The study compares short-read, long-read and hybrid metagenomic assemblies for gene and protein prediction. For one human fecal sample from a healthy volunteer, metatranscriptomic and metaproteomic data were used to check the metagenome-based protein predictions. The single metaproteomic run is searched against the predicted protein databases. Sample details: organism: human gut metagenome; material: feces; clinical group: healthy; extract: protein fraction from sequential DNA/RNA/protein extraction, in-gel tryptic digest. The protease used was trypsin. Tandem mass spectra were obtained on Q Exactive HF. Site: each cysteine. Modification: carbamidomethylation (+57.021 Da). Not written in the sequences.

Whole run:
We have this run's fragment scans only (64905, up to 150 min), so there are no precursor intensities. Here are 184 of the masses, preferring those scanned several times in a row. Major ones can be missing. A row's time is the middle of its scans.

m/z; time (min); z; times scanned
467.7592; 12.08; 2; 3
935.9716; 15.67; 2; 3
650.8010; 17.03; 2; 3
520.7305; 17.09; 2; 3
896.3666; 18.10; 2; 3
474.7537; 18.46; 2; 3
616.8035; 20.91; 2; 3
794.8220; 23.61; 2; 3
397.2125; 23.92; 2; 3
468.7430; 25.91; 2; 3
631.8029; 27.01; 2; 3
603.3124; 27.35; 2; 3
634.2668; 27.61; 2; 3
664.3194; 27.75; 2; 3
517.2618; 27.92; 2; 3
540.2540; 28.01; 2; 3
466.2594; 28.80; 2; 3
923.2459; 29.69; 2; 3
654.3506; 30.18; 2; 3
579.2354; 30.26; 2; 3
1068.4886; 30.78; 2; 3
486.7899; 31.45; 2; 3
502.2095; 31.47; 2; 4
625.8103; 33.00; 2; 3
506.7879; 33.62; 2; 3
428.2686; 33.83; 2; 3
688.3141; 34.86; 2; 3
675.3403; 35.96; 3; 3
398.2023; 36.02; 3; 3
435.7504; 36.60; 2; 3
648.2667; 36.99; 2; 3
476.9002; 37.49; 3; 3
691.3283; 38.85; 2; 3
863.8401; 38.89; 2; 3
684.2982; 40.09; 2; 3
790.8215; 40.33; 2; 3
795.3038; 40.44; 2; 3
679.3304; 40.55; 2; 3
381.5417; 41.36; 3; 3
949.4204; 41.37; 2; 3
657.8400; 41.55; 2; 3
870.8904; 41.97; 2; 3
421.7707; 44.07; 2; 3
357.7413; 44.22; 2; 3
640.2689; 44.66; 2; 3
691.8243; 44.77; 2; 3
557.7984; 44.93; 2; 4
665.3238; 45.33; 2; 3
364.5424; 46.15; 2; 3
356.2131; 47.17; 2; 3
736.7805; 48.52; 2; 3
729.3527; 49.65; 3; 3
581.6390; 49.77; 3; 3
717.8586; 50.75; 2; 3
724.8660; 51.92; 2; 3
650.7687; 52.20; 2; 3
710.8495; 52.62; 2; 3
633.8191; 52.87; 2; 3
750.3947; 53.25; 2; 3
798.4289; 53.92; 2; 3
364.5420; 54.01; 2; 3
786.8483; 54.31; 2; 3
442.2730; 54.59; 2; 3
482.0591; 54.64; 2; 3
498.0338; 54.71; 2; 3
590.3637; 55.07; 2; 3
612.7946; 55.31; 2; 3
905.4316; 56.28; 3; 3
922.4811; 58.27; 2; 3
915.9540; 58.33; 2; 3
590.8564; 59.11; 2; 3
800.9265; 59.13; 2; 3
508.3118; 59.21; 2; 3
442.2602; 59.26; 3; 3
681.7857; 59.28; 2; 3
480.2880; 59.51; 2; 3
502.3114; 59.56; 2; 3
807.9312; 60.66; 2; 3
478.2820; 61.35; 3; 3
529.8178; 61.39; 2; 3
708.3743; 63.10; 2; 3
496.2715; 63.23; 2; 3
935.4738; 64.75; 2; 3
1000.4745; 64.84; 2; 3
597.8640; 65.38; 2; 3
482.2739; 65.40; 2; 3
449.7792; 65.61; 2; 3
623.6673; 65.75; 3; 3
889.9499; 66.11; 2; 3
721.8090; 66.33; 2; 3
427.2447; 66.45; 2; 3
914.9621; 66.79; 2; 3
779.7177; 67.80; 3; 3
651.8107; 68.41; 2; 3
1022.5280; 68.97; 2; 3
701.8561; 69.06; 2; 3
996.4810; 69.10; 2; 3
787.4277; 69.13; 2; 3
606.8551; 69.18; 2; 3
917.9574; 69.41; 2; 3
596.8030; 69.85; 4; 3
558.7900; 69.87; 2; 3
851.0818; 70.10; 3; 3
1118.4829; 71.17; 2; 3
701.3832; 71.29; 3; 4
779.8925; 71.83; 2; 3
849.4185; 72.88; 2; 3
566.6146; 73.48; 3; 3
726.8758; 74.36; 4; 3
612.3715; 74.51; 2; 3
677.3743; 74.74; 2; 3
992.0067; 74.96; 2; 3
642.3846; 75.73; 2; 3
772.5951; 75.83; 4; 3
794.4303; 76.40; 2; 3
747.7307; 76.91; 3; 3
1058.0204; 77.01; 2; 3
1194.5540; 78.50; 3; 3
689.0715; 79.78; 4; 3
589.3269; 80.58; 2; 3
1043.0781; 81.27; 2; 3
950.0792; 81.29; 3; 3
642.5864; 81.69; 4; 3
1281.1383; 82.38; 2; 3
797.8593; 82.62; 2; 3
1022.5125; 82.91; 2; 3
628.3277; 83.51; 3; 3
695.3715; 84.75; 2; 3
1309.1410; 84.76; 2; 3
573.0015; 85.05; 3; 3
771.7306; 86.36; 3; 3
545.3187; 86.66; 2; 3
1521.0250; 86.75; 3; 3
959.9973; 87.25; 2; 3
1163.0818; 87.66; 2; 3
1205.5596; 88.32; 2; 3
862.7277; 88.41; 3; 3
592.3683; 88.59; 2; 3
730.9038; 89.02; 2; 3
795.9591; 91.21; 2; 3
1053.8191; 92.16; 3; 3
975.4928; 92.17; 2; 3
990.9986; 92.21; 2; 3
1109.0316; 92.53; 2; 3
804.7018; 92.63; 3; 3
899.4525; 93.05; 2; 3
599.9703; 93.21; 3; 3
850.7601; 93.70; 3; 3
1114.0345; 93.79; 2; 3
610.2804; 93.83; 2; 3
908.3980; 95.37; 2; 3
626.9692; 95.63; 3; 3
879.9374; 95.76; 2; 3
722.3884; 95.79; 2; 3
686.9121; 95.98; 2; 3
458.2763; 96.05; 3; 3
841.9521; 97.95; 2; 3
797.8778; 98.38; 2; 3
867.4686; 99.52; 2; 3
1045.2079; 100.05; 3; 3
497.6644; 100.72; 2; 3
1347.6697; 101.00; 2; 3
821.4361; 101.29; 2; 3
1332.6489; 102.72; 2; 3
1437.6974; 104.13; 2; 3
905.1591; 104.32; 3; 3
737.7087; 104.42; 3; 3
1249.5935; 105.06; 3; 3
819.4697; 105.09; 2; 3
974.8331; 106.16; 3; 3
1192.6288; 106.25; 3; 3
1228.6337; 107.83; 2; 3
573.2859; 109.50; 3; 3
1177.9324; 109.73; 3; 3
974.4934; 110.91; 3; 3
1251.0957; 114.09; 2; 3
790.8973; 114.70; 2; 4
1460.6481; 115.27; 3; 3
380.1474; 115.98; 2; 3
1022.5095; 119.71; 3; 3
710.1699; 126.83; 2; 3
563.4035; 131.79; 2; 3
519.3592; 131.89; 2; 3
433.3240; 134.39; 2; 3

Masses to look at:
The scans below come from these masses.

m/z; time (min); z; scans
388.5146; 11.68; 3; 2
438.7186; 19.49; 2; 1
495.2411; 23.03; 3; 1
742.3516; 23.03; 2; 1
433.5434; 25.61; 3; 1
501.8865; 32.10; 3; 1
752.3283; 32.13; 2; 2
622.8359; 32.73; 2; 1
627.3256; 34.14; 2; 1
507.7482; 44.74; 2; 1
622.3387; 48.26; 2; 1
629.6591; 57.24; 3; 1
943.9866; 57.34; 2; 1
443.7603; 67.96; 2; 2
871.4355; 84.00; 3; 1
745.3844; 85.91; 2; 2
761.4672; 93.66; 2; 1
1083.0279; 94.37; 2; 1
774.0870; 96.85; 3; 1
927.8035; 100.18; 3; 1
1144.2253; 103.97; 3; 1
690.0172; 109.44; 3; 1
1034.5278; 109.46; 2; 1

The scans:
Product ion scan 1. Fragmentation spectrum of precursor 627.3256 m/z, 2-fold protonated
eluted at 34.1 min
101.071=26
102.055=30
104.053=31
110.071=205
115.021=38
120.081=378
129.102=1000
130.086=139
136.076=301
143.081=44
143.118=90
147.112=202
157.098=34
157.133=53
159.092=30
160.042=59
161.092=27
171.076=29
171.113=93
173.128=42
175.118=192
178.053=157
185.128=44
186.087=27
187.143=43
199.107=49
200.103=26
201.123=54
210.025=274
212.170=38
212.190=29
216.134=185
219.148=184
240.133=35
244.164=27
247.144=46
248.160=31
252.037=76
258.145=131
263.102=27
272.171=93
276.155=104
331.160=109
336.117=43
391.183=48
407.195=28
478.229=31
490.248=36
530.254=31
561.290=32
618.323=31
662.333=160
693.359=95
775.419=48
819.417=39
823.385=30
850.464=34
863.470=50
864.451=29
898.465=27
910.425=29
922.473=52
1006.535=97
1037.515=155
Ions assigned: {"y1": 147.112, "y2": 276.155, "y3": 391.183, "y4": 490.248, "y5": 561.290, "y6": 662.333, "y7": 775.419, "y8": 922.473, "y9": 1037.515, "b2": 216.134, "b3": 331.160, "b4": 478.229, "y1-H2O": 129.102, "y1-NH3": 130.086, "y2-H2O": 258.145, "b2-NH3": 199.107, "imm. E": 102.055, "imm. F": 120.081}
Shortlist:
* SKDFITAVDEK at M+1: 0.99

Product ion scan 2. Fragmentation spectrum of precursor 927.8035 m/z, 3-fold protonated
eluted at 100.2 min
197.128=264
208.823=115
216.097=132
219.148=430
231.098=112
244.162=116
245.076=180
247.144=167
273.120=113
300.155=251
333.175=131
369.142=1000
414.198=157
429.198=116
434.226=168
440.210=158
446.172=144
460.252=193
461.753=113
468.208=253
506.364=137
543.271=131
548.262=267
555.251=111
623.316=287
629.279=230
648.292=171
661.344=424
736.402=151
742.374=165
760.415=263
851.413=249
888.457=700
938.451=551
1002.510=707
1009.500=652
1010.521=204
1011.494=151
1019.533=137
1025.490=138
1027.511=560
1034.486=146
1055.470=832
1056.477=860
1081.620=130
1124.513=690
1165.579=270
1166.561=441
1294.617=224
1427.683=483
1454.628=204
Ions assigned: {"y3": 333.175, "y4": 434.226, "y5": 548.262, "y6": 661.344, "y7": 760.415, "y9": 888.457, "y10": 1002.510, "y11": 1165.579, "b3": 300.155, "b4": 429.198, "b6": 629.279, "b7": 742.374, "b11++": 623.316, "y18-NH3++": 1011.494, "b16-NH3++": 938.451, "internal NTG": 273.120}
Shortlist:
* LADEAELIDKFQELYNGAVINTGEK at M+1: 0.85
* LADEAELIDKFQ[Deamidated]ELYNGAVINTGEK: 0.10
The extra dalton could be deamidation or an isotope peak.

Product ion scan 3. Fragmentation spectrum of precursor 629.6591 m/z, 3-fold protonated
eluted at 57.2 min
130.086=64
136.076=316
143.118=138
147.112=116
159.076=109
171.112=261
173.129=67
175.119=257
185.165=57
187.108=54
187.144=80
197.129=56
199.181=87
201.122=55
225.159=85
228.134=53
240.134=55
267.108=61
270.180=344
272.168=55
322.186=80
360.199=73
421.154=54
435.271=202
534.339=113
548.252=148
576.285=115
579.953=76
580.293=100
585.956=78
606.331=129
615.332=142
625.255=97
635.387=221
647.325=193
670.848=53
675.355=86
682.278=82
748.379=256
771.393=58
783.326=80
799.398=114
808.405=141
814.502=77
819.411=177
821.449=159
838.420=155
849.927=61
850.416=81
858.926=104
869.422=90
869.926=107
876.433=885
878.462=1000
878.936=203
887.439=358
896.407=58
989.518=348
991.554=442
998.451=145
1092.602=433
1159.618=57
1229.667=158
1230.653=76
Ions assigned: {"y1": 175.119, "y2": 322.186, "y3": 435.271, "y4": 534.339, "y5": 635.387, "y7": 821.449, "y8": 878.462, "y9": 991.554, "y10": 1092.602, "y11": 1229.667, "y11++": 615.332, "y15++": 808.405, "y16++": 858.926, "y17++": 887.439, "b2": 171.112, "b9": 896.407, "y11-H2O++": 606.331, "y12-H2O++": 670.848, "y15-H2O++": 799.398, "y16-H2O++": 849.927, "y16-NH3++": 850.416, "a2": 143.118, "internal GT": 159.076, "internal TV-CO": 173.129, "internal TV": 201.122, "internal LGG": 228.134, "internal EH": 267.108}
Shortlist:
* IGTGAEEHTLGGETVLFR: 0.99
Looks chimeric with: VGILGATGMVGQR [z=2] - b3 270.180, y3 360.199, y6 647.325, y7 748.379, y8 819.411, y9 876.433, y10 989.518, y12 1159.618

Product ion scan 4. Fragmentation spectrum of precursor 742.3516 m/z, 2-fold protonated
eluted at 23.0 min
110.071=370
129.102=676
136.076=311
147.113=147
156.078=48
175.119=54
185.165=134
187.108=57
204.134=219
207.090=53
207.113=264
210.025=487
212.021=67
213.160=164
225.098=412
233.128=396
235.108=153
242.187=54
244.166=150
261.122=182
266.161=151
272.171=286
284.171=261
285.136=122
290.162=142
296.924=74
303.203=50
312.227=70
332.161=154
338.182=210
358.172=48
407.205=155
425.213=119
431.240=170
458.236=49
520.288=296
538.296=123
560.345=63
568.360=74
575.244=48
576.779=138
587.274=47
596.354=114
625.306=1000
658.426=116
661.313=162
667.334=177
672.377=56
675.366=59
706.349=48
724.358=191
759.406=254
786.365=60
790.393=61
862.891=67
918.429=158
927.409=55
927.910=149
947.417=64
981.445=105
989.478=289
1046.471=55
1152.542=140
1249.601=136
Ions assigned: {"y1": 147.113, "y2": 204.134, "y3": 303.203, "y5": 560.345, "y6": 675.366, "y7": 790.393, "y9": 989.478, "y10": 1152.542, "y10++": 576.779, "y11": 1249.601, "y11++": 625.306, "b2": 235.108, "b3": 332.161, "y1-H2O": 129.102, "y2-NH3": 187.108, "a2": 207.113, "internal PYAQD": 575.244, "imm. Y": 136.076}
Shortlist:
* YAPYAQDDKEVGK: 0.90

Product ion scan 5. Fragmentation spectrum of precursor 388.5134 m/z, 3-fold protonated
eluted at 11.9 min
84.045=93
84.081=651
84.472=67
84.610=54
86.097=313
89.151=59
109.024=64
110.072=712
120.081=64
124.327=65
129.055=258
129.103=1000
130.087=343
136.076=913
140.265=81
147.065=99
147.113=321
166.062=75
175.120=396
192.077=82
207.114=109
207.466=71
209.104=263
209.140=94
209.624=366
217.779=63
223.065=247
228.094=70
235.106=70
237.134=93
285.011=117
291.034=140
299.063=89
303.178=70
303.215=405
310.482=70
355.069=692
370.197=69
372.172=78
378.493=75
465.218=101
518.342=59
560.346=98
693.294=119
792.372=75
Ions assigned: {"y1": 175.120, "y2": 303.215, "y3++": 209.624, "y5": 693.294, "y6": 792.372, "y7++": 465.218, "y7+++": 310.482, "b2": 235.106, "b3": 372.172, "a2": 207.114, "imm. K-NH3": 84.081, "imm. H": 110.072, "imm. Y": 136.076}
Shortlist:
* YAHVCDDKR: 0.99

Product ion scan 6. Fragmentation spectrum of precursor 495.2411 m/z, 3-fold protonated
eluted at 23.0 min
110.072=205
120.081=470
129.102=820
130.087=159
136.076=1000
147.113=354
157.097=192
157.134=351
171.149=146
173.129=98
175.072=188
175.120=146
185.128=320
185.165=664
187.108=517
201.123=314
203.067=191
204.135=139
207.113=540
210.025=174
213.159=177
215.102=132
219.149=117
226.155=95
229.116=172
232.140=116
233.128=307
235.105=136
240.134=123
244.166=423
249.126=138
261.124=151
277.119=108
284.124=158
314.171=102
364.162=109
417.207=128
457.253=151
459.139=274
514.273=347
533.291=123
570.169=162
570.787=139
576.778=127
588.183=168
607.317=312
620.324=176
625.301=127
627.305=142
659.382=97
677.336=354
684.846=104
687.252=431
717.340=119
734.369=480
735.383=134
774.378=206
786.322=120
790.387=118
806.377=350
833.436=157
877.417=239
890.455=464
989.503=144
The same neutral mass as scan 4, at another charge and at about the same time. Shared peaks include scan 4's b2, y1, y2, y7, y10++ and y11++.
Ions assigned: {"y1": 147.113, "y2": 204.135, "y7": 790.387, "y9": 989.503, "y10++": 576.778, "y11++": 625.301, "y11+++": 417.207, "b2": 235.105, "y1-H2O": 129.102, "y1-NH3": 130.087, "y2-NH3": 187.108, "a2": 207.113, "imm. Y": 136.076}
Shortlist:
* YAPYAQDDKEVGK: 0.99
Looks chimeric with: LAEYGPQGR [z=2] - y1 175.120, b2 185.128, y2 232.140, b3 314.171, y4 457.253, y5 514.273, y6 677.336, y7 806.377, y8 877.417

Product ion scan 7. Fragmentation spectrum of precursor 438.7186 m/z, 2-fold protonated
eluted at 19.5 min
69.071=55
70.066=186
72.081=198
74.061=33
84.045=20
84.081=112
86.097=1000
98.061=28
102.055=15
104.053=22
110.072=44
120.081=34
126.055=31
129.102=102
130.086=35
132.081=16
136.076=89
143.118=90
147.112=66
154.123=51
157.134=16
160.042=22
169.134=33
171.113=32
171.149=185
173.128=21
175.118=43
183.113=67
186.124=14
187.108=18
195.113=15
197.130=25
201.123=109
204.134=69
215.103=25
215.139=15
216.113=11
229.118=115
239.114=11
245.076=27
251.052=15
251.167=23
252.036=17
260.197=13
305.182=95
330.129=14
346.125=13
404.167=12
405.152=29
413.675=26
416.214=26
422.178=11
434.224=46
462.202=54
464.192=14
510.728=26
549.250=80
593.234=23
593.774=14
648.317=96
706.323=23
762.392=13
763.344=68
Ions assigned: {"y1": 147.112, "y2": 204.134, "y3": 305.182, "y4": 434.224, "y5": 549.250, "y6": 648.317, "y7": 763.344, "b2": 229.118, "y1-H2O": 129.102, "y1-NH3": 130.086, "y2-H2O": 186.124, "y2-NH3": 187.108, "y4-H2O": 416.214, "a2": 201.123, "internal DV": 215.103, "internal DE": 245.076, "internal DVD": 330.129, "internal DET": 346.125, "imm. V": 72.081, "imm. T": 74.061, "imm. E-H2O": 84.045, "imm. K-NH3": 84.081, "imm. L/I": 86.097, "imm. E": 102.055}
Shortlist:
* IDVDETGK: 0.99

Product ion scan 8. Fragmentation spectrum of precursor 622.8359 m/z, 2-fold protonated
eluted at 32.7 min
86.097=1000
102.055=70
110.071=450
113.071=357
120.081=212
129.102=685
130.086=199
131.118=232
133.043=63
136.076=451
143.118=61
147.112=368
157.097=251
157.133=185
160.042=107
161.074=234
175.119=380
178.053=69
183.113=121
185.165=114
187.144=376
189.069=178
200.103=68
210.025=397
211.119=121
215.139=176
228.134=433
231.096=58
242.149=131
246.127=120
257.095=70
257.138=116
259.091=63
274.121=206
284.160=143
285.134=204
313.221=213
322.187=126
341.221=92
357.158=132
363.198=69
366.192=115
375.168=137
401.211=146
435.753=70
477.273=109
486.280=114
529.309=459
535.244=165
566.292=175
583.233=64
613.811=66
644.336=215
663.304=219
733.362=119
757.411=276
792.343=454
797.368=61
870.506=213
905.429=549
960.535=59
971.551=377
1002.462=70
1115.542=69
Ions assigned: {"y1": 175.119, "y3": 401.211, "y4": 529.309, "y5": 644.336, "y6": 757.411, "y7": 870.506, "y7++": 435.753, "y8": 971.551, "y8++": 486.280, "y9++": 566.292, "b2": 274.121, "b3": 375.168, "y8-H2O++": 477.273, "b3-H2O": 357.158, "a2": 246.127, "imm. L/I": 86.097, "imm. E": 102.055, "imm. C(cam)": 133.043}
Shortlist:
* LCTLLDKPER: 0.98

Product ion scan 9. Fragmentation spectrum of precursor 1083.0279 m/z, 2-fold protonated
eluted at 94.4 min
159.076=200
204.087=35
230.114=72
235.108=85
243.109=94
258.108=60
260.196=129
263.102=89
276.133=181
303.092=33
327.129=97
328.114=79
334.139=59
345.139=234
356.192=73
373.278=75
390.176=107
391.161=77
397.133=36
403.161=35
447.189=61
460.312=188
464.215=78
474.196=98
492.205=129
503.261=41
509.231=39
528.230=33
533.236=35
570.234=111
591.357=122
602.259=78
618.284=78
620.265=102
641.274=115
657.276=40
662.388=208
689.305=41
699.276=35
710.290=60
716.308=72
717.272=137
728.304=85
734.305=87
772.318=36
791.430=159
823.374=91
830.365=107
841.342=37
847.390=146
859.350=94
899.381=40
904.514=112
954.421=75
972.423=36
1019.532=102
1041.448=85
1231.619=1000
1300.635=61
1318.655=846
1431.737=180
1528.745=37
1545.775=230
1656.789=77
Ions assigned: {"y2": 260.196, "y3": 373.278, "y4": 460.312, "y5": 591.357, "y6": 662.388, "y7": 791.430, "y8": 904.514, "y9": 1019.532, "y11": 1231.619, "y12": 1318.655, "y13": 1431.737, "y14": 1545.775, "b2": 159.076, "b3": 230.114, "b4": 345.139, "b5": 492.205, "b6": 620.265, "b7": 734.305, "b8": 847.390, "y12-H2O": 1300.635, "y14-NH3": 1528.745, "b4-H2O": 327.129, "b5-H2O": 474.196, "b6-H2O": 602.259, "b8-NH3": 830.365, "a5": 464.215, "internal DF-CO": 235.108, "internal QN": 243.109, "internal AAD": 258.108, "internal DF": 263.102, "internal FQ": 276.133, "internal PDD": 328.114, "internal ADF": 334.139, "internal QNL": 356.192, "internal FQN": 390.176, "internal DFQ": 391.161, "internal FQNL": 503.261, "internal PDDIEA": 641.274}
Shortlist:
* SAADFQNLSPDDIEAMSILK: 0.99

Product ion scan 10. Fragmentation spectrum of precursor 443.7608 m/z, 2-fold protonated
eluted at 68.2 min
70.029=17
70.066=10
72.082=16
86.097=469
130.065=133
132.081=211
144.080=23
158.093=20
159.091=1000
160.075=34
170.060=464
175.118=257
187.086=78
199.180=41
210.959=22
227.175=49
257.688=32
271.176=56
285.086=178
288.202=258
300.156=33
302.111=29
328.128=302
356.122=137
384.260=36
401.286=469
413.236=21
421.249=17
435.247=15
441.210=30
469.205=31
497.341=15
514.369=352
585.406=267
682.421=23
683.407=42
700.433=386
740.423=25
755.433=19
Ions assigned: {"y1": 175.118, "y2": 288.202, "y3": 401.286, "y4": 514.369, "y4++": 257.688, "y5": 585.406, "y6": 700.433, "b2": 302.111, "y1-NH3": 158.093, "y2-NH3": 271.176, "y3-NH3": 384.260, "y4-NH3": 497.341, "y6-NH3": 683.407, "b2-NH3": 285.086, "b3-NH3": 356.122, "b4-NH3": 469.205, "prec-NH3++": 435.247, "internal LL-CO": 199.180, "internal LL": 227.175, "internal N[Deamidated]AL": 300.156, "internal N[Deamidated]ALL": 413.236, "imm. L/I": 86.097, "imm. W": 159.091}
Shortlist:
* WN[Deamidated]ALLLR: 0.99

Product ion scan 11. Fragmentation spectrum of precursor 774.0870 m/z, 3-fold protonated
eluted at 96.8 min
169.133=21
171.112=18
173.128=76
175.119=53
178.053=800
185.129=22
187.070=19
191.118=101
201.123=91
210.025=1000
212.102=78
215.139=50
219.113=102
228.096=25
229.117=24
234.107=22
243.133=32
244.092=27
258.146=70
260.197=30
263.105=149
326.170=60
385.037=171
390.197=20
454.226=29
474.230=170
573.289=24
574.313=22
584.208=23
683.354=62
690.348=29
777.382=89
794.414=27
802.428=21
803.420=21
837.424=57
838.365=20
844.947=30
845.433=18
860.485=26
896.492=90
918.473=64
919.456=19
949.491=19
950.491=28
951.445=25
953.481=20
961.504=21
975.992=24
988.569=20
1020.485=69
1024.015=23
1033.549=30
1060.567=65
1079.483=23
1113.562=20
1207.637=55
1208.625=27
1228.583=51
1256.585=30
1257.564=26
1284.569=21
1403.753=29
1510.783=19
Ions assigned: -
Shortlist: none found

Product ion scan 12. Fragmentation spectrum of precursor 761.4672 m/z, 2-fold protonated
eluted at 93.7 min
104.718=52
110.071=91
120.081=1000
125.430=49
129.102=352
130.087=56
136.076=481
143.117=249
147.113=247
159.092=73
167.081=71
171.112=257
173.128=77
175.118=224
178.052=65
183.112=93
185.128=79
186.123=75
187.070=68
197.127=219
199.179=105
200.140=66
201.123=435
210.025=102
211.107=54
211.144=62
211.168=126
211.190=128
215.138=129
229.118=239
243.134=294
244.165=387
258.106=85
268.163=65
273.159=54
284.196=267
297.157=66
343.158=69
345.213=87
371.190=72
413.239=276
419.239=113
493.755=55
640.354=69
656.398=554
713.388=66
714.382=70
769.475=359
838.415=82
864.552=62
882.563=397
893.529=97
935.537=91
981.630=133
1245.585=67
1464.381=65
Ions assigned: {"y1": 147.113, "y2": 244.165, "y3": 345.213, "y6": 656.398, "y7": 769.475, "y8": 882.563, "y9": 981.630, "b2": 171.112, "b3": 284.196, "b4": 413.239, "y1-H2O": 129.102, "y1-NH3": 130.087, "y8-H2O": 864.552, "a2": 143.117, "internal LEQ": 371.190}
Shortlist:
* GLLEQVLLPTITPK: 0.99

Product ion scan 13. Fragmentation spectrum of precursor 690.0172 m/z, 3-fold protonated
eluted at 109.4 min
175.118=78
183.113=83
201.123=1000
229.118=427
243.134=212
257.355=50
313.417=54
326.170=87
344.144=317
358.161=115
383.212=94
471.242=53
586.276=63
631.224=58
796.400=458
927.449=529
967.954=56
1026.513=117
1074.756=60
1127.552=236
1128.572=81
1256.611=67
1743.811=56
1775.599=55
Ions assigned: {"y1": 175.118, "y3": 383.212, "y7": 796.400, "y8": 927.449, "y9": 1026.513, "y10": 1127.552, "y11": 1256.611, "b2": 229.118, "b3": 344.144, "b5": 586.276, "a2": 201.123, "internal LE": 243.134, "internal DLE": 358.161, "internal LDLE": 471.242}
Shortlist:
* DLDLEILETVMGQLDAHR: 0.99

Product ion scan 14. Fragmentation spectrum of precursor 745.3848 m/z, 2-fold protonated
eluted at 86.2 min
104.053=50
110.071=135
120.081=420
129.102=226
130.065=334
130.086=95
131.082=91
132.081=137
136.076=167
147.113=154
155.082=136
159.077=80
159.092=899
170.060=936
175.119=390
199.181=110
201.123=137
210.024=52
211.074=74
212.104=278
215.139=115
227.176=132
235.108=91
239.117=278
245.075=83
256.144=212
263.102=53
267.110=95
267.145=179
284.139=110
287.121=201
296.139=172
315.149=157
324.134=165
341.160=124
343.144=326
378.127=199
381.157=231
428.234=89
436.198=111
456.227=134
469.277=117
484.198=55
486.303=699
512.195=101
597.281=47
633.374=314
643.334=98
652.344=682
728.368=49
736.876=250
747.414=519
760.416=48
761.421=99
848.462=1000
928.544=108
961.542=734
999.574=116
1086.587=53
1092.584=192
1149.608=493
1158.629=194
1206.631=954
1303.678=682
Ions assigned: {"y1": 175.119, "y4": 486.303, "y5": 633.374, "y6": 747.414, "y7": 848.462, "y8": 961.542, "y9": 1092.584, "y10": 1149.608, "y11": 1206.631, "y12": 1303.678, "y12++": 652.344, "b2": 284.139, "b3": 341.160, "y4-NH3": 469.277, "y12-H2O++": 643.334, "a2": 256.144, "prec-NH3++": 736.876, "internal PG": 155.082, "internal PGG": 212.104, "internal LT": 215.139, "internal PGGM": 343.144, "internal PGGML": 456.227, "imm. M": 104.053, "imm. F": 120.081, "imm. W": 159.092}
Shortlist:
* WPGGMLTNFPTIR: 0.99

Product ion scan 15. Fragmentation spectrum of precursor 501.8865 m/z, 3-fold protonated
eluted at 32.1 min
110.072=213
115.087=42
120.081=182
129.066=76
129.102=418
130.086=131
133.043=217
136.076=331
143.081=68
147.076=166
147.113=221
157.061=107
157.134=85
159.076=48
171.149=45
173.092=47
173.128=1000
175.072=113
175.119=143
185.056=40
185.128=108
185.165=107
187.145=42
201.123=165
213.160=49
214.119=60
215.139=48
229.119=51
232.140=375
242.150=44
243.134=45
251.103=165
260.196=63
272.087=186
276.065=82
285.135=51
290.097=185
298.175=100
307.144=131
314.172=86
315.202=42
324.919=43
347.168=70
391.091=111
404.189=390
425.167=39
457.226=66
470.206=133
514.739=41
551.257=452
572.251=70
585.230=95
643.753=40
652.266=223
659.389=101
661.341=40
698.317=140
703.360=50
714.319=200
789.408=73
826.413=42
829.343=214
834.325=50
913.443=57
Ions assigned: {"y1": 147.113, "y2": 307.144, "y3": 470.206, "y4": 585.230, "y5": 698.317, "y6": 826.413, "y7": 913.443, "y7++": 457.226, "y8++": 514.739, "y9++": 572.251, "y10++": 652.266, "b2": 201.123, "y1-H2O": 129.102, "y1-NH3": 130.086, "y10-NH3++": 643.753, "a2": 173.128, "internal CDD": 391.091, "imm. C(cam)": 133.043, "imm. Y": 136.076}
Shortlist:
* SLCDDSKLDYCK: 0.99

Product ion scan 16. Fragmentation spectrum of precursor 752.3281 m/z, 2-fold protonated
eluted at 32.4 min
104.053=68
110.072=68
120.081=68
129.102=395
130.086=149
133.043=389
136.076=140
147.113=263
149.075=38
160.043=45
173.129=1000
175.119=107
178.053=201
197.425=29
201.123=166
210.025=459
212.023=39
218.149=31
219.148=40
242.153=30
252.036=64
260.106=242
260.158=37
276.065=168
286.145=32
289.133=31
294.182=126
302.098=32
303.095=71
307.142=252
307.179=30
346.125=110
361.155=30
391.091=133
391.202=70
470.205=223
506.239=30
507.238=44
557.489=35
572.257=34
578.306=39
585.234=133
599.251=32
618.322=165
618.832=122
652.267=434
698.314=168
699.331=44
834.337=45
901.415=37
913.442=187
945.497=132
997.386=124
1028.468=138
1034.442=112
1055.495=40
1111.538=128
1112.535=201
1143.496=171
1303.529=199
The same neutral mass as scan 15, in a different charge state and at about the same time. Shared peaks include that scan's y1, y2, y3, y4, y5, y7, y9++ and y10++.
Ions assigned: {"y1": 147.113, "y2": 307.142, "y3": 470.205, "y4": 585.234, "y5": 698.314, "y7": 913.442, "y8": 1028.468, "y9": 1143.496, "y9++": 572.257, "y10": 1303.529, "y10++": 652.267, "b2": 201.123, "b3": 361.155, "b9": 1034.442, "b10++": 599.251, "y1-H2O": 129.102, "y1-NH3": 130.086, "y2-H2O": 289.133, "b8-H2O": 901.415, "a2": 173.129, "internal CD": 276.065, "internal CDD": 391.091, "imm. C(cam)": 133.043, "imm. Y": 136.076}
Shortlist:
* SLCDDSKLDYCK: 0.99

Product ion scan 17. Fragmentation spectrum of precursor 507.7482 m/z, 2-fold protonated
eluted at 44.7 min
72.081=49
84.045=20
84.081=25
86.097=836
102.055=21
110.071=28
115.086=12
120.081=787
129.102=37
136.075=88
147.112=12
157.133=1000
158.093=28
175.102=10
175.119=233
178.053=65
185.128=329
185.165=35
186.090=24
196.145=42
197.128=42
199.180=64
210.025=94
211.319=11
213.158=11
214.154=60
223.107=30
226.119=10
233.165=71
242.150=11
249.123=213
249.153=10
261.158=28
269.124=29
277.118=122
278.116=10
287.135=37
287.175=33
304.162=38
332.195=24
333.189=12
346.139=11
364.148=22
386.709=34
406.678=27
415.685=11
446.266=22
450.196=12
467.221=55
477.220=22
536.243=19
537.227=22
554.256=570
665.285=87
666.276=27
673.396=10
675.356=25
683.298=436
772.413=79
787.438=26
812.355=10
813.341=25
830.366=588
Ions assigned: {"y1": 175.119, "y2": 304.162, "y3": 467.221, "y4": 554.256, "y5": 683.298, "y6": 830.366, "y6++": 415.685, "b2": 185.128, "b3": 332.195, "y1-NH3": 158.093, "y2-NH3": 287.135, "y3-NH3": 450.196, "y4-H2O": 536.243, "y4-NH3": 537.227, "y5-H2O": 665.285, "y5-NH3": 666.276, "y6-H2O": 812.355, "y6-NH3": 813.341, "y6-H2O++": 406.678, "a2": 157.133, "internal LF-CO": 233.165, "internal FE-CO": 249.123, "internal LF": 261.158, "internal FE": 277.118, "internal FES-H2O": 346.139, "internal FES": 364.148, "imm. E-H2O": 84.045, "imm. L/I": 86.097, "imm. E": 102.055, "imm. F": 120.081, "imm. Y": 136.075}
Shortlist:
* ALFESYER: 0.99

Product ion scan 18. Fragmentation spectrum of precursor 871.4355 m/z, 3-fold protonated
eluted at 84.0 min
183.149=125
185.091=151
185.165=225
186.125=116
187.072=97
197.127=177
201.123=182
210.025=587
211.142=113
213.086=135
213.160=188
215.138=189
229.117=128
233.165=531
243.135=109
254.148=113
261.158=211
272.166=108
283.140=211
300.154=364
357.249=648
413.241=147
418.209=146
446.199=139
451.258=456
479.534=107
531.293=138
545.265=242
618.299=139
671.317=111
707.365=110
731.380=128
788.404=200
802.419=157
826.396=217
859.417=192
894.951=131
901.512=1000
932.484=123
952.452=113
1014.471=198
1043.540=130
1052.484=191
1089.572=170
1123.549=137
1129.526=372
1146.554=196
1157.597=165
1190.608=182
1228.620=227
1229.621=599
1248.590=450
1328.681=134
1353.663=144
Ions assigned: {"y3": 357.249, "y8": 901.512, "y8++": 451.258, "y10": 1089.572, "y11": 1190.608, "b2": 261.158, "b10": 1146.554, "y20-H2O++": 1123.549, "b5-H2O": 545.265, "b10-NH3": 1129.526, "a2": 233.165, "internal PGQ": 283.140, "internal VAE": 300.154, "internal PGQY": 446.199}
Shortlist:
* FLSQSFHVAEQFTGMPGQYVPLK at M+1: 0.60
* FLSQSFHVAEQ[Deamidated]FTGMPGQYVPLK: 0.30
The extra dalton could be deamidation or an isotope peak.

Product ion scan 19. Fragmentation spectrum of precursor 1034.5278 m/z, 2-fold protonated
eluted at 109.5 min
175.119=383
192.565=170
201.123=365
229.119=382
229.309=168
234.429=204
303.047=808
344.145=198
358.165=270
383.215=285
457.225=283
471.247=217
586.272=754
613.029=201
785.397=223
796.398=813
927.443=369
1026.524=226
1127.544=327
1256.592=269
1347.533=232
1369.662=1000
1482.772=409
The same neutral mass as scan 13, in a different charge state and at about the same time. Recurring here: that scan's b5, y1, y3, y7, y8, y9, y10 and y11.
Ions assigned: {"y1": 175.119, "y3": 383.215, "y7": 796.398, "y8": 927.443, "y9": 1026.524, "y10": 1127.544, "y11": 1256.592, "y12": 1369.662, "y13": 1482.772, "b2": 229.119, "b3": 344.145, "b4": 457.225, "b5": 586.272, "a2": 201.123, "internal LDLE": 471.247}
Shortlist:
* DLDLEILETVMGQLDAHR: 0.99

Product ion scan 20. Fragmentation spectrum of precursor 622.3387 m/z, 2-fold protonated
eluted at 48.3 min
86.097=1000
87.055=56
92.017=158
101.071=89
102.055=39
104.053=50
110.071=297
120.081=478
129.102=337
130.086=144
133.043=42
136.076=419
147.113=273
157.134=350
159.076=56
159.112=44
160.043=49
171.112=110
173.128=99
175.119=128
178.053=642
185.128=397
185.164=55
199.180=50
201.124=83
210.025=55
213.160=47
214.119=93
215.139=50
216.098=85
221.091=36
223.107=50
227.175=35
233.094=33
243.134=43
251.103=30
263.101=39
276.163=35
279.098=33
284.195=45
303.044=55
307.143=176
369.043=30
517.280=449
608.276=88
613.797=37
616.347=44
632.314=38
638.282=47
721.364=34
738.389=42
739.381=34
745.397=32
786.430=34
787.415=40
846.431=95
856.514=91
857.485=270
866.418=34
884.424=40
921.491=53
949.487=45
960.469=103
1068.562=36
Ions assigned: {"y1": 147.113, "y2": 307.143, "y4": 517.280, "y5": 616.347, "y6": 745.397, "y7": 846.431, "y8": 960.469, "b2": 185.128, "b3": 284.195, "y1-H2O": 129.102, "y1-NH3": 130.086, "a2": 157.134, "imm. L/I": 86.097, "imm. N": 87.055, "imm. E": 102.055, "imm. C(cam)": 133.043}
Shortlist:
* ALVNTEVPICK: 0.99

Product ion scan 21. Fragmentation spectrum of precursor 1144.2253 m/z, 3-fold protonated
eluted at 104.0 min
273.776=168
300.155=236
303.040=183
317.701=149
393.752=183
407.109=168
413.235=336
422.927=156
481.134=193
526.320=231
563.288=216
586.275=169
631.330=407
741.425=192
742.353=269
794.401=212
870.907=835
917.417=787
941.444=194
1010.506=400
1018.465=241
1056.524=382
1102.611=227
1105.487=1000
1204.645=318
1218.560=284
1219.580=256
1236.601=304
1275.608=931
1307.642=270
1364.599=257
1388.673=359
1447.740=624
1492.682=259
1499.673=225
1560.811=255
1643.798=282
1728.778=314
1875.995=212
Ions assigned: {"y5": 631.330, "y8": 917.417, "y9": 1018.465, "y10": 1105.487, "y12": 1275.608, "y13": 1388.673, "b7": 742.353, "b10": 1056.524, "internal EGI": 300.155, "internal ELGL": 413.235}
Shortlist:
* TPNGVLCSQVGEGIDNVATELGLSTGNDWGVNR at M+1: 0.85

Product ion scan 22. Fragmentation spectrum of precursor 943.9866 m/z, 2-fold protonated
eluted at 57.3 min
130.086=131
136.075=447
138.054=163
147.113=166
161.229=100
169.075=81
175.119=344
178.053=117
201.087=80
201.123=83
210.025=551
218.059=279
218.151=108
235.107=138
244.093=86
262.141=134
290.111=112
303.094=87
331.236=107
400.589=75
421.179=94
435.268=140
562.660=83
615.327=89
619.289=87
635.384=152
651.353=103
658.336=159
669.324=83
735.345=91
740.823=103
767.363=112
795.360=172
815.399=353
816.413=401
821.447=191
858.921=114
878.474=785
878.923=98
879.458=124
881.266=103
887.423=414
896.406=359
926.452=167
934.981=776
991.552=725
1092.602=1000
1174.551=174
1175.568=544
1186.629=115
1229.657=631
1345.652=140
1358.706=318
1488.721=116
Same neutral mass as scan 3, at another charge and at about the same time. The peaks in common include scan 3's y5, y7, y8, y9, y10, y11, y11++ and y16++.
Ions assigned: {"y1": 175.119, "y3": 435.268, "y5": 635.384, "y7": 821.447, "y8": 878.474, "y9": 991.552, "y10": 1092.602, "y11": 1229.657, "y11++": 615.327, "y12": 1358.706, "y16++": 858.921, "b8": 795.360, "b9": 896.406, "y17-NH3++": 878.923, "a8": 767.363, "prec-H2O++": 934.981, "internal AE": 201.087, "internal TV": 201.123, "internal GGE": 244.093}
Shortlist:
* IGTGAEEHTLGGETVLFR: 0.99

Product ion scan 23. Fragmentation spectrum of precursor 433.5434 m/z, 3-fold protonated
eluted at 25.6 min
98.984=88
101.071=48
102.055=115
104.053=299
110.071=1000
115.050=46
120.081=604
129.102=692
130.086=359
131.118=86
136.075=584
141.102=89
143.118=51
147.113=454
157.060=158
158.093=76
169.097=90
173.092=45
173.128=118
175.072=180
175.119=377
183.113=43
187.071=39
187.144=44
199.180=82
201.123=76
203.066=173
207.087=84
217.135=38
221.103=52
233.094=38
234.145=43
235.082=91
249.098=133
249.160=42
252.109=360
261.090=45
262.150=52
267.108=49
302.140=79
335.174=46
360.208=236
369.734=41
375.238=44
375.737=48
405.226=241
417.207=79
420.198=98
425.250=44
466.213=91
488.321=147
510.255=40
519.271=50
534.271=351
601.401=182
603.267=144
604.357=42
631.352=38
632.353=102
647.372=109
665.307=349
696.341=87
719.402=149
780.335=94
Ions assigned: {"y1": 147.113, "y3": 335.174, "y4": 466.213, "y5": 603.267, "y5++": 302.140, "b2": 252.109, "b4": 420.198, "b6": 696.341, "b7++": 417.207, "y1-H2O": 129.102, "y1-NH3": 130.086, "b2-NH3": 235.082, "imm. M": 104.053, "imm. H": 110.071, "imm. Y": 136.075}
Shortlist:
* HNPAYIHMGMK: 0.99

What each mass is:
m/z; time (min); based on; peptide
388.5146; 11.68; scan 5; YAHVCDDKR
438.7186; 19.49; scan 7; IDVDETGK
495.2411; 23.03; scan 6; YAPYAQDDKEVGK
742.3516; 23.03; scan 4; YAPYAQDDKEVGK
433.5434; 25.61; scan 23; HNPAYIHMGMK
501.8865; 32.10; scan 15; SLCDDSKLDYCK
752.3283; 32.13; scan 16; SLCDDSKLDYCK
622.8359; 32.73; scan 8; LCTLLDKPER
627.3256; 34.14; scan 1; SKDFITAVDEK at M+1
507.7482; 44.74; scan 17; ALFESYER
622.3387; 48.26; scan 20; ALVNTEVPICK
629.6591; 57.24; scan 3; IGTGAEEHTLGGETVLFR
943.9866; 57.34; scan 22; IGTGAEEHTLGGETVLFR
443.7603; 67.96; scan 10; WN[Deamidated]ALLLR
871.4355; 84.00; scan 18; FLSQSFHVAEQFTGMPGQYVPLK at M+1 (uncertain)
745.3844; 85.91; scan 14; WPGGMLTNFPTIR
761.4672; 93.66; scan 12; GLLEQVLLPTITPK
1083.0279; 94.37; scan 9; SAADFQNLSPDDIEAMSILK
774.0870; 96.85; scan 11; unknown
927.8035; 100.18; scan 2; LADEAELIDKFQELYNGAVINTGEK at M+1
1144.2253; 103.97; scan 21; TPNGVLCSQVGEGIDNVATELGLSTGNDWGVNR at M+1
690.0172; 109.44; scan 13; DLDLEILETVMGQLDAHR
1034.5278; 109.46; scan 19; DLDLEILETVMGQLDAHR